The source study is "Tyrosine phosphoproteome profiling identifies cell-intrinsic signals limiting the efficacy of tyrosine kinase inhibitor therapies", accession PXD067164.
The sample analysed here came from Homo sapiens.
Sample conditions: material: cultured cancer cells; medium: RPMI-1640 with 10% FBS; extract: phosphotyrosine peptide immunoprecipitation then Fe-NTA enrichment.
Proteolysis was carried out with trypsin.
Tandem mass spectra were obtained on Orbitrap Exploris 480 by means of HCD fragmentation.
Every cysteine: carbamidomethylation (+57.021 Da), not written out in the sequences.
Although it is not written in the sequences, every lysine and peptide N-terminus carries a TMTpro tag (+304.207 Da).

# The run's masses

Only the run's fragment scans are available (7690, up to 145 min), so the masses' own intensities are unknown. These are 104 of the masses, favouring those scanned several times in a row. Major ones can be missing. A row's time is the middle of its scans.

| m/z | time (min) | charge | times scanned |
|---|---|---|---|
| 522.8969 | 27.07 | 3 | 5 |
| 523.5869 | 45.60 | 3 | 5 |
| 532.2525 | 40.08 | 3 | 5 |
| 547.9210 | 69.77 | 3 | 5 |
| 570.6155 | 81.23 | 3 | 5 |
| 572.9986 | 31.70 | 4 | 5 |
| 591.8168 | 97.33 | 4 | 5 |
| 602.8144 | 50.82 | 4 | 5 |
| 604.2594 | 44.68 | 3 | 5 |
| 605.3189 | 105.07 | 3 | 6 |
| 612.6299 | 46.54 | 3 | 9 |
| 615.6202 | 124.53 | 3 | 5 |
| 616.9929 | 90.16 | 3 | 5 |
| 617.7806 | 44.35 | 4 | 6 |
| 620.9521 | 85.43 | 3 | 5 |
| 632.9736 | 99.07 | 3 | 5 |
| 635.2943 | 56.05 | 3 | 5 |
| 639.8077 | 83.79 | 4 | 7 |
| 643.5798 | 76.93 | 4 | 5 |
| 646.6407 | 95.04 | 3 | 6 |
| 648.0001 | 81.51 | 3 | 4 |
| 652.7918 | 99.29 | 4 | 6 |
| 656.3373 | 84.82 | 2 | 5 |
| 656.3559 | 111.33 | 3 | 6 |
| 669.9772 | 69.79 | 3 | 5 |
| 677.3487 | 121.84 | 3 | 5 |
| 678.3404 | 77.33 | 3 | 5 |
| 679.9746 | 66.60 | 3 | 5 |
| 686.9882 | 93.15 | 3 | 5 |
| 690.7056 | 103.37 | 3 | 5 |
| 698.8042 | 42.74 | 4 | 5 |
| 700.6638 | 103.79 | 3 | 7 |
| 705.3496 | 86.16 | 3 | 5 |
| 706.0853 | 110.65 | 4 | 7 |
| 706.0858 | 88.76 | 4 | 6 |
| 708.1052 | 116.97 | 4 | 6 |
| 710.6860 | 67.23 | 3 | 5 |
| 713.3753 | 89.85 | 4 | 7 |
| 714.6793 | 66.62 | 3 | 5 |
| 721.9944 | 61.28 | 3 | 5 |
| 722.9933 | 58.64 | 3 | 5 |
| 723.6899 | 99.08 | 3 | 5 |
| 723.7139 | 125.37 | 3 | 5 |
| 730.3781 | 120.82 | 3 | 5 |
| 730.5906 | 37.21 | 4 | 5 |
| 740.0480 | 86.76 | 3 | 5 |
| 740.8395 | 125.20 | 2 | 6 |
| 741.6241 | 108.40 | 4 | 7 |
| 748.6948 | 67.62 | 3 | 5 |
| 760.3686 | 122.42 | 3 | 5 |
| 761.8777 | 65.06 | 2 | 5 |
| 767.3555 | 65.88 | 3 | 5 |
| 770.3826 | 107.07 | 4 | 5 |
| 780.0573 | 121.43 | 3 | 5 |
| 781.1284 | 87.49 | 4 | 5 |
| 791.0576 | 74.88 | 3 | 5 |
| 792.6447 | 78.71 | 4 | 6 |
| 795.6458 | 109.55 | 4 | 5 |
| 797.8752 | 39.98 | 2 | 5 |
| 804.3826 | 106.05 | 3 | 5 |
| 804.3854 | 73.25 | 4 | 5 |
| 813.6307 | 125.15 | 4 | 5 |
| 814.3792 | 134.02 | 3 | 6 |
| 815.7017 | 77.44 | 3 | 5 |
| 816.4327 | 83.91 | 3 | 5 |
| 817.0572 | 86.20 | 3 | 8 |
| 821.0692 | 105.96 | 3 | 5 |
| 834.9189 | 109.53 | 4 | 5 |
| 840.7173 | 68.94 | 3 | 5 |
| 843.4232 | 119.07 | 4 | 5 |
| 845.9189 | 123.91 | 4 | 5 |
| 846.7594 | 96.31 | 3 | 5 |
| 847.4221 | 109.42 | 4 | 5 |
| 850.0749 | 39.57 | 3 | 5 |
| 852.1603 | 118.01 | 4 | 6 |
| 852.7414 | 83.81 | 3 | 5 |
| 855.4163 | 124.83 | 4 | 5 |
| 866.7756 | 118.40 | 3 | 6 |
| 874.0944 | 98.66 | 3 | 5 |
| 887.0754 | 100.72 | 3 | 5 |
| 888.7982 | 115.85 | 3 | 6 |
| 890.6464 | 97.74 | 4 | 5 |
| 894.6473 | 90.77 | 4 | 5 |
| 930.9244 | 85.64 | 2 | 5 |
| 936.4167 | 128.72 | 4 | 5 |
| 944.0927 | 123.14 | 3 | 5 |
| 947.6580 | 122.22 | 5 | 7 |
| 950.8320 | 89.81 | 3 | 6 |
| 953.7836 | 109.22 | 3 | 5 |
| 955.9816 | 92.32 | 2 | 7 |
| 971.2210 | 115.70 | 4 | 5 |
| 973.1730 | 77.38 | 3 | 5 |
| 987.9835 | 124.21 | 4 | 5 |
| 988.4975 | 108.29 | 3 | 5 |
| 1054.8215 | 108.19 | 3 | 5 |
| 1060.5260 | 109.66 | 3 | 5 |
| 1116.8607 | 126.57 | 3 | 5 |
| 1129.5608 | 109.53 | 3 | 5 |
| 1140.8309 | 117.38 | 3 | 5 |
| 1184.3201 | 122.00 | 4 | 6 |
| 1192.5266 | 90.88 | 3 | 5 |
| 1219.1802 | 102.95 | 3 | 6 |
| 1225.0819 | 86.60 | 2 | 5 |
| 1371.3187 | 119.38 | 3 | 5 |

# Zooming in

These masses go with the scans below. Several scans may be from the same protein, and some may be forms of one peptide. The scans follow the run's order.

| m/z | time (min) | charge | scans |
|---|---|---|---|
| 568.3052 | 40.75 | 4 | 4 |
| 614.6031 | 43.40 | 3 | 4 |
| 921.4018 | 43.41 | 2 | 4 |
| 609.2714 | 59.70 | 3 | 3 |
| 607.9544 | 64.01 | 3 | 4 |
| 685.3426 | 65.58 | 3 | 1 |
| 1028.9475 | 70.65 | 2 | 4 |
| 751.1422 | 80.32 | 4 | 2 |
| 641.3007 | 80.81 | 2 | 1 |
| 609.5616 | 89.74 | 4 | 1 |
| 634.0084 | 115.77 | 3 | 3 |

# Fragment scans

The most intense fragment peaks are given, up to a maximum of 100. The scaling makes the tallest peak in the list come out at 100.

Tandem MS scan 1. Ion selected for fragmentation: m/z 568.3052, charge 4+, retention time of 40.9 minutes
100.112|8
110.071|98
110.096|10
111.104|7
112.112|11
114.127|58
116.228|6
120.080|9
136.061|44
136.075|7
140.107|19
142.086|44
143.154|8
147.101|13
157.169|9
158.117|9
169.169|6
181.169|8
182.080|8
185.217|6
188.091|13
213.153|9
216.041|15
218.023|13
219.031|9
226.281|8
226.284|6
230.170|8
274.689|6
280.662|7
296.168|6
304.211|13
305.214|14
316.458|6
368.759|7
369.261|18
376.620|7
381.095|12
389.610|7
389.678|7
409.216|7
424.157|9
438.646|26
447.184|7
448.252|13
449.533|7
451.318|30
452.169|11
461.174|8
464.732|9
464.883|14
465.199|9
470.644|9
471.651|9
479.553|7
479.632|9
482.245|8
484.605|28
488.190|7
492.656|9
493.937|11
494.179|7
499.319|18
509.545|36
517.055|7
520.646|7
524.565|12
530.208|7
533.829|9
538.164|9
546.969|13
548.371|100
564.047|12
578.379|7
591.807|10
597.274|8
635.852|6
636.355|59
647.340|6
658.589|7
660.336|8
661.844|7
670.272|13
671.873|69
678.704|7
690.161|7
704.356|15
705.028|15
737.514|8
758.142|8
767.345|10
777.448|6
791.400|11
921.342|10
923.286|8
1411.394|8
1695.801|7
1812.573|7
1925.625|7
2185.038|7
Ranked matches:
#1 KPYCNAHY(ph)PK	almost certain, 99%
Source protein: LIM and SH3 domain protein 1 (LASP1, Q14847) (or a close relative)
Peak labels:
mz,ion
451.32,y1
548.37,y2
274.69,y2(2+)
791.40,y3
464.73,y4(2+)
479.55,y8(3+)
767.35,y9(2+)
737.51,b1
369.26,b1(2+)
499.32,b3(2+)
636.36,b5(2+)
671.87,b6(2+)
493.94,b7(3+)
564.05,parent-17(4+)
110.07,imm H
136.08,imm Y
216.04,imm Y(ph)
305.21,tag ion

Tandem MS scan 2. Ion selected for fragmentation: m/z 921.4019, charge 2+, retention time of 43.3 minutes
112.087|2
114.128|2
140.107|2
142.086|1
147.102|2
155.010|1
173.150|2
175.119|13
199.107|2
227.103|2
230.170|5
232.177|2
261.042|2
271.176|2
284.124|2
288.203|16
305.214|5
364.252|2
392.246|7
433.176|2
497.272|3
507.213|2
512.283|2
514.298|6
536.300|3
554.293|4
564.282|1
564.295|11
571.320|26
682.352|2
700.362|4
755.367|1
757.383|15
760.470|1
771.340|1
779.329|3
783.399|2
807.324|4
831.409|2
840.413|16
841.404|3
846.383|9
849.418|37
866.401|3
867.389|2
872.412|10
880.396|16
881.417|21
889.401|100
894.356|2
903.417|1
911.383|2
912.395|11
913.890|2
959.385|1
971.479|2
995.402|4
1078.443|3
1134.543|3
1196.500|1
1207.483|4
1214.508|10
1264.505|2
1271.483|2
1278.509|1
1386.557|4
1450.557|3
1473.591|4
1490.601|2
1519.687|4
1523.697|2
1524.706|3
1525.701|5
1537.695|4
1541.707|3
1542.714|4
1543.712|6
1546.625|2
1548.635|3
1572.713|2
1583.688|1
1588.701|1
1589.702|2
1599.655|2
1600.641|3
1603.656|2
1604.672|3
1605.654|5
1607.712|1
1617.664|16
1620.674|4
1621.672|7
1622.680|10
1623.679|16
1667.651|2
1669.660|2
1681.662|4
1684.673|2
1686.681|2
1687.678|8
Ranked matches:
#1 SGDY(ph)STM(ox)EGPELR	almost certain, 99%
Source protein: Rho GTPase-activating protein 39 (ARHGAP39, Q9C0H5)
Peak labels:
mz,ion
175.12,y1
288.20,y2
514.30,y4
571.32,y5
700.36,y6
1278.51,y10
1450.56,y12
392.25,b1
564.30,b3
807.32,b4
894.36,b5
995.40,b6
1271.48,b8
271.18,y2-17
497.27,y4-17
554.29,y5-17
682.35,y6-18
783.40,y7-64
971.48,y9-64
1214.51,y10-64
1386.56,y12-64
1078.44,b7-64
1207.48,b8-64
1264.51,b9-64
1490.60,b11-64
364.25,a1
536.30,a3
779.33,a4
872.41,parent-98(2+)
889.40,parent-64(2+)
912.40,parent-18(2+)
284.12,internal EGP
112.09,imm R-17
305.21,tag ion

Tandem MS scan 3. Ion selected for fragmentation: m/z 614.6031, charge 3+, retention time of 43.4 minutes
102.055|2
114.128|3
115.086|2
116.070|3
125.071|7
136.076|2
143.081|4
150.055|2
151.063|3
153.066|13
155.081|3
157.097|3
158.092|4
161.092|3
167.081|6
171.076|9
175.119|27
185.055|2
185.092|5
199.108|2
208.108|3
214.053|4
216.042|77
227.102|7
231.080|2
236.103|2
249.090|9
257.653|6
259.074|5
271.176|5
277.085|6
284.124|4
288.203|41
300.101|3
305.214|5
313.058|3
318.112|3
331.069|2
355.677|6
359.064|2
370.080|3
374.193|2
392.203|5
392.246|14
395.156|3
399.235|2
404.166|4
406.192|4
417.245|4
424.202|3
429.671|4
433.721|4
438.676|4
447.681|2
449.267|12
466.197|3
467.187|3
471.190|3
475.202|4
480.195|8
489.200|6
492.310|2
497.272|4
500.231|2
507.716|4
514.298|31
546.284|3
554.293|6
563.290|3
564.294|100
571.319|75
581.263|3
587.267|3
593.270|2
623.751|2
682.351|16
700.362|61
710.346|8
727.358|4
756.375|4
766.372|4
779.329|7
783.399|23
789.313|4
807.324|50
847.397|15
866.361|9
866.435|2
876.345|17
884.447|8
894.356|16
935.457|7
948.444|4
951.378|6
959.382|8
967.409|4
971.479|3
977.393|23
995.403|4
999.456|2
The same neutral mass as scan 2, at another charge and at about the same time. The peaks in common include that scan's b4, b5, b6, y1, y2, y4, y5 and y6.
Ranked matches:
#1 SGDY(ph)STM(ox)EGPELR	almost certain, 99%
Source protein: Rho GTPase-activating protein 39 (ARHGAP39, Q9C0H5)
Peak labels:
mz,ion
175.12,y1
288.20,y2
417.25,y3
514.30,y4
257.65,y4(2+)
571.32,y5
700.36,y6
847.40,y7
424.20,y7(2+)
948.44,y8
392.25,b1
449.27,b2
564.29,b3
807.32,b4
894.36,b5
995.40,b6
158.09,y1-17
271.18,y2-17
399.24,y3-18
497.27,y4-17
554.29,y5-17
682.35,y6-18
783.40,y7-64
392.20,y7-64(2+)
884.45,y8-64
971.48,y9-64
546.28,b3-18
789.31,b4-18
876.35,b5-18
977.39,b6-18
779.33,a4
866.36,a5
967.41,a6
593.27,parent-64(3+)
155.08,internal GP
199.11,internal PE-28
227.10,internal PE
231.08,internal TM(ox)-18
249.09,internal TM(ox)
259.07,internal M(ox)E-18
277.09,internal M(ox)E
284.12,internal EGP
313.06,internal Y(ph)S-18
331.07,internal Y(ph)S
359.06,internal DY(ph)
102.06,imm E
136.08,imm Y
216.04,imm Y(ph)
305.21,tag ion

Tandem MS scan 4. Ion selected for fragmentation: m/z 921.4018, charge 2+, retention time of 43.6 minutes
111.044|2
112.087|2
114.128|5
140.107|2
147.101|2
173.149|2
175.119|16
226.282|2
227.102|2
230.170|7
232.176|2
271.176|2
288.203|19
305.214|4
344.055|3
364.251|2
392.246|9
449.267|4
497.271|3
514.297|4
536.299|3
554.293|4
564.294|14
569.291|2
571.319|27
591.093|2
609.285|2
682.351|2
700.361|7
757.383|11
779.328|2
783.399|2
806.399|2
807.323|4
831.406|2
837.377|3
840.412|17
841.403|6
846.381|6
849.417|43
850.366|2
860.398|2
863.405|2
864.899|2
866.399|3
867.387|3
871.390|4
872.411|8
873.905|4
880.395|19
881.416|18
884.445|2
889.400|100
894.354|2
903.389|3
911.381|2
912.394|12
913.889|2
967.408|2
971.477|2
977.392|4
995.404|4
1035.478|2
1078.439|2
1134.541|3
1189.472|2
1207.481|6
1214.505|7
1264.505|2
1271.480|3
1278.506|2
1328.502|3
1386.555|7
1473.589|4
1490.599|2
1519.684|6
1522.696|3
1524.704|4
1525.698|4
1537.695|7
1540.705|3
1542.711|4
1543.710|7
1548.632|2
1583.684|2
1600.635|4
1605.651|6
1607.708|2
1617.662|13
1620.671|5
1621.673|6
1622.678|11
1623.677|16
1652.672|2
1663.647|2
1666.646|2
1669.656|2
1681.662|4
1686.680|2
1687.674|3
Same precursor as scan 2 and at about the same time. Shared peaks include that scan's b6, b8, y1, y2, y4, y5, y6 and y10.
Ranked matches:
#1 SGDY(ph)STM(ox)EGPELR	almost certain, 99%
Source protein: Rho GTPase-activating protein 39 (ARHGAP39, Q9C0H5)
Peak labels:
mz,ion
175.12,y1
288.20,y2
514.30,y4
571.32,y5
700.36,y6
1035.48,y9
1278.51,y10
392.25,b1
449.27,b2
564.29,b3
807.32,b4
894.35,b5
995.40,b6
1271.48,b8
1328.50,b9
271.18,y2-17
497.27,y4-17
554.29,y5-17
682.35,y6-18
783.40,y7-64
884.45,y8-64
971.48,y9-64
1214.51,y10-64
1386.56,y12-64
977.39,b6-18
1078.44,b7-64
1207.48,b8-64
1264.51,b9-64
1490.60,b11-64
364.25,a1
536.30,a3
779.33,a4
967.41,a6
872.41,parent-98(2+)
889.40,parent-64(2+)
912.39,parent-18(2+)
112.09,imm R-17
305.21,tag ion

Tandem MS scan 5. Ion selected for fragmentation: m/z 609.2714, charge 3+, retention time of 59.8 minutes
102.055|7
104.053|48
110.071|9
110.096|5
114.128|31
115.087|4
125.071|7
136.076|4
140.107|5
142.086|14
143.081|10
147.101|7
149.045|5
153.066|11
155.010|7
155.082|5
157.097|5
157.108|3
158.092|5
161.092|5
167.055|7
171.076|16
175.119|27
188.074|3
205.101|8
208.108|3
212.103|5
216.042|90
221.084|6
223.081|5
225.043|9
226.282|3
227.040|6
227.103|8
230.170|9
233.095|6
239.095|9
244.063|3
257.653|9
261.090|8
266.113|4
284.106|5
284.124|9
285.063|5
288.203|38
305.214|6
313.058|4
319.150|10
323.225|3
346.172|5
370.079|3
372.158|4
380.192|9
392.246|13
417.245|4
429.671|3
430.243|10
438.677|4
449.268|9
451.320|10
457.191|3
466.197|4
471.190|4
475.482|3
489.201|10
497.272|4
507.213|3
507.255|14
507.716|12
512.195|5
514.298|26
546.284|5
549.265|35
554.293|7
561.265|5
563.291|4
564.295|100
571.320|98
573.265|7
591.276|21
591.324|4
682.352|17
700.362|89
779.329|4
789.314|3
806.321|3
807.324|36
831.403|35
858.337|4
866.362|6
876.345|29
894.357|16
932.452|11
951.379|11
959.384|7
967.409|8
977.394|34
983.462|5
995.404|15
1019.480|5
Relative to scan 3, this peptide measures about 16.00 Da lighter. The peaks in common include scan 3's b6, y1, y2, y3, y4, y4(2+), y5 and y6. Moved by the same mass: that scan's y7 to 831.40, y8 to 932.45.
Ranked matches:
#1 SGDY(ph)STMEGPELR	almost certain, 99%
Source protein: Rho GTPase-activating protein 39 (ARHGAP39, Q9C0H5)
Peak labels:
mz,ion
175.12,y1
288.20,y2
417.25,y3
514.30,y4
257.65,y4(2+)
571.32,y5
700.36,y6
831.40,y7
932.45,y8
1019.48,y9
392.25,b1
449.27,b2
564.30,b3
807.32,b4
894.36,b5
995.40,b6
157.11,y1-18
158.09,y1-17
497.27,y4-17
554.29,y5-17
682.35,y6-18
546.28,b3-18
789.31,b4-18
876.35,b5-18
977.39,b6-18
779.33,a4
866.36,a5
967.41,a6
155.08,internal GP
205.10,internal TM-28
227.10,internal PE
233.10,internal TM
261.09,internal ME
266.11,internal EGP-18
284.12,internal EGP
102.06,imm E
104.05,imm M
136.08,imm Y
216.04,imm Y(ph)
305.21,tag ion

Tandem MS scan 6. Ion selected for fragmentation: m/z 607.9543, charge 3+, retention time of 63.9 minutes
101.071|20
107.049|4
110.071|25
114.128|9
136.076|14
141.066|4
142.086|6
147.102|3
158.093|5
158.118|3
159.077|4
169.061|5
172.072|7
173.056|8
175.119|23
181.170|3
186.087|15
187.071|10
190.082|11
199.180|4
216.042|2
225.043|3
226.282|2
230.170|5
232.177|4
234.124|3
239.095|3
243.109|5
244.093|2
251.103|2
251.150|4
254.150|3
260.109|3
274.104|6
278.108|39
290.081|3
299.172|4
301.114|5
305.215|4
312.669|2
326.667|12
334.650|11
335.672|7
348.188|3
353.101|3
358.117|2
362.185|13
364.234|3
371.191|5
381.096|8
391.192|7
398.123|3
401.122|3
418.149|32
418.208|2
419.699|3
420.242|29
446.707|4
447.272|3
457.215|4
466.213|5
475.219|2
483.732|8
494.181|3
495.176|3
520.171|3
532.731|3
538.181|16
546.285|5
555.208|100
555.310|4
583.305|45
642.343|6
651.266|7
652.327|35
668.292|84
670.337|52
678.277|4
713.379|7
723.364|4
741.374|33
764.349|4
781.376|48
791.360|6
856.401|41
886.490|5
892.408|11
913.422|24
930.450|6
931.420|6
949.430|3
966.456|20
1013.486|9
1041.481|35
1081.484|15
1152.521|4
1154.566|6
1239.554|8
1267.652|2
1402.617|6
Ranked matches:
#1 DYSADGQLLHY(ph)R	almost certain, 99%
Source protein: Rho GTPase-activating protein 39 (ARHGAP39, Q9C0H5)
Peak labels:
mz,ion
175.12,y1
418.15,y2
555.21,y3
278.11,y3(2+)
668.29,y4
334.65,y4(2+)
781.38,y5
391.19,y5(2+)
966.46,y7
483.73,y7(2+)
1081.48,y8
1152.52,y9
1239.55,y10
1402.62,y11
420.24,b1
583.31,b2
670.34,b3
741.37,b4
856.40,b5
913.42,b6
1041.48,b7
1154.57,b8
1267.65,b9
158.09,y1-17
401.12,y2-17
538.18,y3-17
651.27,y4-17
764.35,y5-17
892.41,y6-17
446.71,y6-17(2+)
949.43,y7-17
475.22,y7-17(2+)
532.73,y8-17(2+)
652.33,b3-18
723.36,b4-18
555.31,a2
642.34,a3
713.38,a4
1013.49,a7
141.07,internal SA-18
159.08,internal SA
173.06,internal DG
186.09,internal GQ
187.07,internal AD
244.09,internal ADG
251.10,internal YS
251.15,internal LH
274.10,internal SAD
299.17,internal GQL
301.11,internal DGQ
353.10,internal HY(ph)-28
364.23,internal LLH
381.10,internal HY(ph)
494.18,internal LHY(ph)
101.07,imm Q
110.07,imm H
136.08,imm Y
216.04,imm Y(ph)
305.22,tag ion

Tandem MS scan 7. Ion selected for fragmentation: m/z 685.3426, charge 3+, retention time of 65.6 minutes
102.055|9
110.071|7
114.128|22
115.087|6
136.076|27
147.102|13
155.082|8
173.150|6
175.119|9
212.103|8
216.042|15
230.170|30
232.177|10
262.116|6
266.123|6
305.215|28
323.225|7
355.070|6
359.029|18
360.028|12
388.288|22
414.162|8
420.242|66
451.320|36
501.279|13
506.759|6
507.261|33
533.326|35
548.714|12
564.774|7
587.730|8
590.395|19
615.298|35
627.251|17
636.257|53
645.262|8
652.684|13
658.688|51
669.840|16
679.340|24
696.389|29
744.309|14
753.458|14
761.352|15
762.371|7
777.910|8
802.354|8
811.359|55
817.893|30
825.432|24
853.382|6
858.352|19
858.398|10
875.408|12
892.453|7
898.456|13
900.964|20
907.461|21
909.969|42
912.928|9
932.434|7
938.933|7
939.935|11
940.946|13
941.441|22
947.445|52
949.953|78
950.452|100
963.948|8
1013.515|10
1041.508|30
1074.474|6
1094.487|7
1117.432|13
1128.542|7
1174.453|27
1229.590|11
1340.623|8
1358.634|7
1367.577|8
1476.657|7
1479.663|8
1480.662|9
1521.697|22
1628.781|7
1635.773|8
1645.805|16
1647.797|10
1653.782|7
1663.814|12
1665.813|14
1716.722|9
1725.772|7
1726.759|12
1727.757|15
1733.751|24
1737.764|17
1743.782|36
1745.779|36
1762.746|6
Ranked matches:
#1 DIYETDY(ph)YRK	more likely than not, 80%
#2 DIYETDYY(ph)RK	less likely, 15%
The fragments leave the site open.
Source protein: Insulin receptor (INSR, P06213) (or a close relative)
Peak labels for the first candidate:
mz,ion
451.32,y1
1013.52,y4
507.26,y4(2+)
1128.54,y5
564.77,y5(2+)
1229.59,y6
615.30,y6(2+)
1358.63,y7
1521.70,y8
761.35,y8(2+)
817.89,y9(2+)
420.24,b1
533.33,b2
696.39,b3
825.43,b4
1041.51,b6
802.35,b9(2+)
590.40,y2-17
753.46,y3-17
1340.62,y7-18
652.68,parent-98(3+)
679.34,parent-18(3+)
102.06,imm E
136.08,imm Y
216.04,imm Y(ph)
305.22,tag ion

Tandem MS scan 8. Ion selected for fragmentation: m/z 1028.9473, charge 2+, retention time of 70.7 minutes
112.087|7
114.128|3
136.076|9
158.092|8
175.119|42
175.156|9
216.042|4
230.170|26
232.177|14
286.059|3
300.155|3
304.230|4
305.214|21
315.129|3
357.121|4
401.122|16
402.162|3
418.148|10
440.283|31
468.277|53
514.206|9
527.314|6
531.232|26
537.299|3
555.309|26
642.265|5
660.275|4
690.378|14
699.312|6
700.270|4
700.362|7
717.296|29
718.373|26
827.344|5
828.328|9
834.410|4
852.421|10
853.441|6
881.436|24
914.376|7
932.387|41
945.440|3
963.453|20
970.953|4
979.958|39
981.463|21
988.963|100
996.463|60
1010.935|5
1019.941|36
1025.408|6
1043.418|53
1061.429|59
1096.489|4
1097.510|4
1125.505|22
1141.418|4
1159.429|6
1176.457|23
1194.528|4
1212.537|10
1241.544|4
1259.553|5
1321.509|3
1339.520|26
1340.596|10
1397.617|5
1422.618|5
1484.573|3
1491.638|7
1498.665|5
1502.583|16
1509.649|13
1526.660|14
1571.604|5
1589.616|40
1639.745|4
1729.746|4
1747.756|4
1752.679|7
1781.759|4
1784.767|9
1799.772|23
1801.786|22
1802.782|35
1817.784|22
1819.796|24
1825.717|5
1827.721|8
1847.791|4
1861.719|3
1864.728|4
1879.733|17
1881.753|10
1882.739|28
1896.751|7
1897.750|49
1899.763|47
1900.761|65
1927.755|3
Ranked matches:
#1 YSYYDESQGEIY(ph)R	almost certain, 99%
Source protein: Protein MEMO1 (MEMO1, Q9Y316)
Peak labels:
mz,ion
175.12,y1
418.15,y2
531.23,y3
660.28,y4
717.30,y5
932.39,y7
1061.43,y8
1176.46,y9
1339.52,y10
1502.58,y11
1589.62,y12
468.28,b1
555.31,b2
718.37,b3
881.44,b4
996.46,b5
1125.51,b6
1212.54,b7
1340.60,b8
1397.62,b9
1526.66,b10
1639.75,b11
158.09,y1-17
401.12,y2-17
514.21,y3-17
642.27,y4-18
700.27,y5-17
827.34,y6-18
828.33,y6-17
914.38,y7-18
1043.42,y8-18
1159.43,y9-17
1321.51,y10-18
1484.57,y11-18
1571.60,y12-18
537.30,b2-18
700.36,b3-18
1194.53,b7-18
440.28,a1
527.31,a2
690.38,a3
853.44,a4
1097.51,a6
1498.67,a10
979.96,parent-98(2+)
1019.94,parent-18(2+)
300.16,internal GEI
315.13,internal QGE
357.12,internal IY(ph)
402.16,internal ESQG
112.09,imm R-17
136.08,imm Y
216.04,imm Y(ph)
305.21,tag ion

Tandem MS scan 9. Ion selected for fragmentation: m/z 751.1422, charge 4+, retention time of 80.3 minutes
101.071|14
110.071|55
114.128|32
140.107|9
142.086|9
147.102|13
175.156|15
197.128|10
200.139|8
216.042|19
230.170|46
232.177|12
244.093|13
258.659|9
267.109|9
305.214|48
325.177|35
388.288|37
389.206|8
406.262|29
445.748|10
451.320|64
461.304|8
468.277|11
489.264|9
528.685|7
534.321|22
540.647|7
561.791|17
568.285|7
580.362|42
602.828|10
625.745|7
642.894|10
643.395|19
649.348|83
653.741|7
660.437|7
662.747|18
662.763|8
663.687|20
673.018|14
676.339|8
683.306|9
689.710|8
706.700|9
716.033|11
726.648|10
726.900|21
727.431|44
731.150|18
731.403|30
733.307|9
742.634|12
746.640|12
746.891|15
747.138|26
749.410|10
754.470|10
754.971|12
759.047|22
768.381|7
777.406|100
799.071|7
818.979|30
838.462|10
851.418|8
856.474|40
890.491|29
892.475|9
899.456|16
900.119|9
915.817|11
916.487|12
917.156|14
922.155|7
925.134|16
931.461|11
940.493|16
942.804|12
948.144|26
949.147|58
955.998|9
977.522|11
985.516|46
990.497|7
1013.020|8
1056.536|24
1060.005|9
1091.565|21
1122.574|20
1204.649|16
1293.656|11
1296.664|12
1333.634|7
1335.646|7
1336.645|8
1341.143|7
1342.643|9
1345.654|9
Ranked matches:
#1 TQDQISNIKY(ph)HEEFEK	almost certain, 99%
Source protein: LIM and SH3 domain protein 1 (LASP1, Q14847)
Peak labels:
mz,ion
451.32,y1
580.36,y2
727.43,y3
856.47,y4
985.52,y5
1122.57,y6
561.79,y6(2+)
683.31,y7(2+)
899.46,y8(2+)
956.00,y9(2+)
1013.02,y10(2+)
1056.54,y11(2+)
406.26,b1
534.32,b2
649.35,b3
777.41,b4
890.49,b5
977.52,b6
1091.57,b7
1204.65,b8
818.98,b9(2+)
940.49,b10(2+)
673.02,b11(3+)
716.03,b12(3+)
759.05,b13(3+)
838.46,y4-18
749.41,a4
726.65,parent-98(4+)
746.64,parent-18(4+)
746.89,parent-17(4+)
244.09,internal QD
267.11,internal HE
660.44,internal NIK
676.34,internal KY(ph)
101.07,imm Q
110.07,imm H
216.04,imm Y(ph)
305.21,tag ion
726.90,parent-98(4+) iso1
747.14,parent-17(4+) iso1

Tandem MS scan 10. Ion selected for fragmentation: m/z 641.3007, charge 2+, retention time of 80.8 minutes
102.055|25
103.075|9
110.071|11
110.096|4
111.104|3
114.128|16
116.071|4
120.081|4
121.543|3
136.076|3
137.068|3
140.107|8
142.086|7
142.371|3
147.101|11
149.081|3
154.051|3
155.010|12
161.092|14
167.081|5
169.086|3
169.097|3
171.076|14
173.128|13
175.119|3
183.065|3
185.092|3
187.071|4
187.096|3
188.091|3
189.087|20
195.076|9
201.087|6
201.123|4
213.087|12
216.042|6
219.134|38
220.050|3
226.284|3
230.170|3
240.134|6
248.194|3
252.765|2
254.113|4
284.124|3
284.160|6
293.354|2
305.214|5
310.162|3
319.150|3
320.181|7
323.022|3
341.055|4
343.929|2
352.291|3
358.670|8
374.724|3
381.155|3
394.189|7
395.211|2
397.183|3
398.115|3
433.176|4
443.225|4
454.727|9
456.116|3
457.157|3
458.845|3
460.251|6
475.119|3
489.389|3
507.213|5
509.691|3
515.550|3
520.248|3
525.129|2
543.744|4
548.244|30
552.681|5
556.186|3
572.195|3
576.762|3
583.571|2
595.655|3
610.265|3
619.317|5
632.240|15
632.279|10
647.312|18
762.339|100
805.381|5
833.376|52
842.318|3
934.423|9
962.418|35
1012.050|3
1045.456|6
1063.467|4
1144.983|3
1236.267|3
Ranked matches:
#1 Y(ph)VDAETSL	almost certain, 99%
Source protein: Sodium bicarbonate cotransporter 3 (SLC4A7, Q9Y6M7)
Peak labels:
mz,ion
219.13,y2
320.18,y3
548.24,b1
647.31,b2
762.34,b3
833.38,b4
962.42,b5
1063.47,b6
201.12,y2-18
1045.46,b6-18
520.25,a1
619.32,a2
805.38,a4
934.42,a5
102.06,imm E
136.08,imm Y
216.04,imm Y(ph)
305.21,tag ion

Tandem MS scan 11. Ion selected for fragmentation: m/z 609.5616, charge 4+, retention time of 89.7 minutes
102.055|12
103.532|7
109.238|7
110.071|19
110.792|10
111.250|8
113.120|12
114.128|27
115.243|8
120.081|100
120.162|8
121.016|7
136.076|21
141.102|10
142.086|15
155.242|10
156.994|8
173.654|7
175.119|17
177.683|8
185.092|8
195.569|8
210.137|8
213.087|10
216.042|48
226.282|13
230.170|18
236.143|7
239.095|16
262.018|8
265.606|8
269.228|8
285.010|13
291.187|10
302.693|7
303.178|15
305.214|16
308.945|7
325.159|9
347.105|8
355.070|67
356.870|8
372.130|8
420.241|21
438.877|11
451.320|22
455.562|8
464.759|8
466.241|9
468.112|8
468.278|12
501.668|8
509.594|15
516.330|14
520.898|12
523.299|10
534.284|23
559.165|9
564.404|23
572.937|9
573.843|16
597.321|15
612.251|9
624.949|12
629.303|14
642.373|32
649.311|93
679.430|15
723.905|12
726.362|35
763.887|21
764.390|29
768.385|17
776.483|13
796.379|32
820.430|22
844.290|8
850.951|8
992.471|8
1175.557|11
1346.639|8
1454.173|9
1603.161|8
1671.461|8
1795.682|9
Ranked matches:
#1 DNDFIY(ph)HDRVPDLK	almost certain, 99%
Source protein: Programmed cell death 6-interacting protein (PDCD6IP, Q8WUM4)
Peak labels:
mz,ion
451.32,y1
564.40,y2
679.43,y3
776.48,y4
516.33,y6(2+)
573.84,y7(2+)
642.37,y8(2+)
763.89,y9(2+)
509.59,y9(3+)
820.43,y10(2+)
420.24,b1
534.28,b2
649.31,b3
796.38,b4
520.90,b9(3+)
768.39,a4
110.07,imm H
120.08,imm F
136.08,imm Y
216.04,imm Y(ph)
305.21,tag ion
764.39,y9(2+) iso1

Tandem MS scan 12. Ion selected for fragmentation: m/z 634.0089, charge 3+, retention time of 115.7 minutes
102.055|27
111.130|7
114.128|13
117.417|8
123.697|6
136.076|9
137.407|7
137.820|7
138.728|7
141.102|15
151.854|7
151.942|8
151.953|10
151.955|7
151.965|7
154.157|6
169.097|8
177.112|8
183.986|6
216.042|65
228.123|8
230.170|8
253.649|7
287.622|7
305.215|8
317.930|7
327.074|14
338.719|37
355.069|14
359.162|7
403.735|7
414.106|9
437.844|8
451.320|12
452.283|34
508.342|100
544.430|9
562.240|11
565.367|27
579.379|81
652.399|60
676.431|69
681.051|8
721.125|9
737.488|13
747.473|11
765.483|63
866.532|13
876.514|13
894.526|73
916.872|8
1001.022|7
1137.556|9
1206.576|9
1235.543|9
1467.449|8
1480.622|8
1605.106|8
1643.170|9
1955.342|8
Ranked matches:
#1 FLSLEY(ph)SPAGK	almost certain, 98%
Source protein: Rho GTPase-activating protein 39 (ARHGAP39, Q9C0H5)
Peak labels:
mz,ion
451.32,y1
508.34,y2
579.38,y3
676.43,y4
338.72,y4(2+)
452.28,b1
565.37,b2
652.40,b3
765.48,b4
894.53,b5
1137.56,b6
747.47,b4-18
876.51,b5-18
1206.58,b7-18
737.49,a4
866.53,a5
141.10,internal PA-28
169.10,internal PA
102.06,imm E
136.08,imm Y
216.04,imm Y(ph)
305.22,tag ion

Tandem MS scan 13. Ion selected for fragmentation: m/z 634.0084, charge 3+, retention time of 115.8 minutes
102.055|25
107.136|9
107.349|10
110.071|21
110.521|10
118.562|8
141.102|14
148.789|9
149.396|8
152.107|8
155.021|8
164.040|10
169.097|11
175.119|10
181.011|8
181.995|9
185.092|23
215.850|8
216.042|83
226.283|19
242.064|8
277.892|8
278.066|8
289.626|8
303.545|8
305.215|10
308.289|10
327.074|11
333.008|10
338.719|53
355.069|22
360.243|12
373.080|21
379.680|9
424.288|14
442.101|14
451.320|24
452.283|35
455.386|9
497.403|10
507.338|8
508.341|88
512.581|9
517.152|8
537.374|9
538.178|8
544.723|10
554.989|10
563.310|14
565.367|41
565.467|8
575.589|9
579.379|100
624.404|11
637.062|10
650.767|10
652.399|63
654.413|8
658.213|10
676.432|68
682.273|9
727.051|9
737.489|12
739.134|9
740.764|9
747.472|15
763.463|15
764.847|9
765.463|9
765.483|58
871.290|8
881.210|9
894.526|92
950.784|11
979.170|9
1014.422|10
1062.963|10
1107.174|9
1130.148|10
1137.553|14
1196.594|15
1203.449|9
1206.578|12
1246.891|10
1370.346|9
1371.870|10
Same precursor as scan 12 and at about the same time. Shared peaks include that scan's b4, b5, b6, y1, y2, y3, y4 and y4(2+).
Ranked matches:
#1 FLSLEY(ph)SPAGK	almost certain, 99%
Source protein: Rho GTPase-activating protein 39 (ARHGAP39, Q9C0H5)
Peak labels:
mz,ion
451.32,y1
508.34,y2
579.38,y3
676.43,y4
338.72,y4(2+)
763.46,y5
452.28,b1
565.37,b2
652.40,b3
765.48,b4
894.53,b5
1137.55,b6
747.47,b4-18
1206.58,b7-18
424.29,a1
537.37,a2
624.40,a3
737.49,a4
141.10,internal PA-28
169.10,internal PA
185.09,internal SP
355.07,internal EY(ph)-18
373.08,internal EY(ph)
102.06,imm E
216.04,imm Y(ph)
305.22,tag ion

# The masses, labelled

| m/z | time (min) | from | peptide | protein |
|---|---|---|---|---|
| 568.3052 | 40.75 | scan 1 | KPYCNAHY(ph)PK | LASP1 (or a close relative) |
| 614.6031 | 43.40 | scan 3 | SGDY(ph)STM(ox)EGPELR | ARHGAP39 |
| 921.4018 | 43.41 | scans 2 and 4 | SGDY(ph)STM(ox)EGPELR | ARHGAP39 |
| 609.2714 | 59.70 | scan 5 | SGDY(ph)STMEGPELR | ARHGAP39 |
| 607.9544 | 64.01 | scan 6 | DYSADGQLLHY(ph)R | ARHGAP39 |
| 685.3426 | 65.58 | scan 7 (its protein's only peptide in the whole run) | DIYETDY(ph)YRK (site uncertain) | INSR (or a close relative) (rests on one peptide) |
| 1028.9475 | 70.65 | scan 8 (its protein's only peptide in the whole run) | YSYYDESQGEIY(ph)R | MEMO1 (rests on one peptide) |
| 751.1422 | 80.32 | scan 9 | TQDQISNIKY(ph)HEEFEK | LASP1 |
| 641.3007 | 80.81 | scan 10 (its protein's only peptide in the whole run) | Y(ph)VDAETSL | SLC4A7 (rests on one peptide) |
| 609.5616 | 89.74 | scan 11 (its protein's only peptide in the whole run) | DNDFIY(ph)HDRVPDLK | PDCD6IP (rests on one peptide) |
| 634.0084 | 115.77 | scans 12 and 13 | FLSLEY(ph)SPAGK | ARHGAP39 |

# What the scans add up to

- Scans 1 and 9: 2 peptides of LIM and SH3 domain protein 1 (LASP1, Q14847). These scans cover residues 50-59 and 113-128 of its 261 residues. 1 of the peptides could also come from a close relative.
- Scans 2, 3, 4, 5, 6, 12 and 13: 3 peptides of Rho GTPase-activating protein 39 (ARHGAP39, Q9C0H5). These scans cover residues 188-199, 382-392 and 445-457 of its 1083 residues.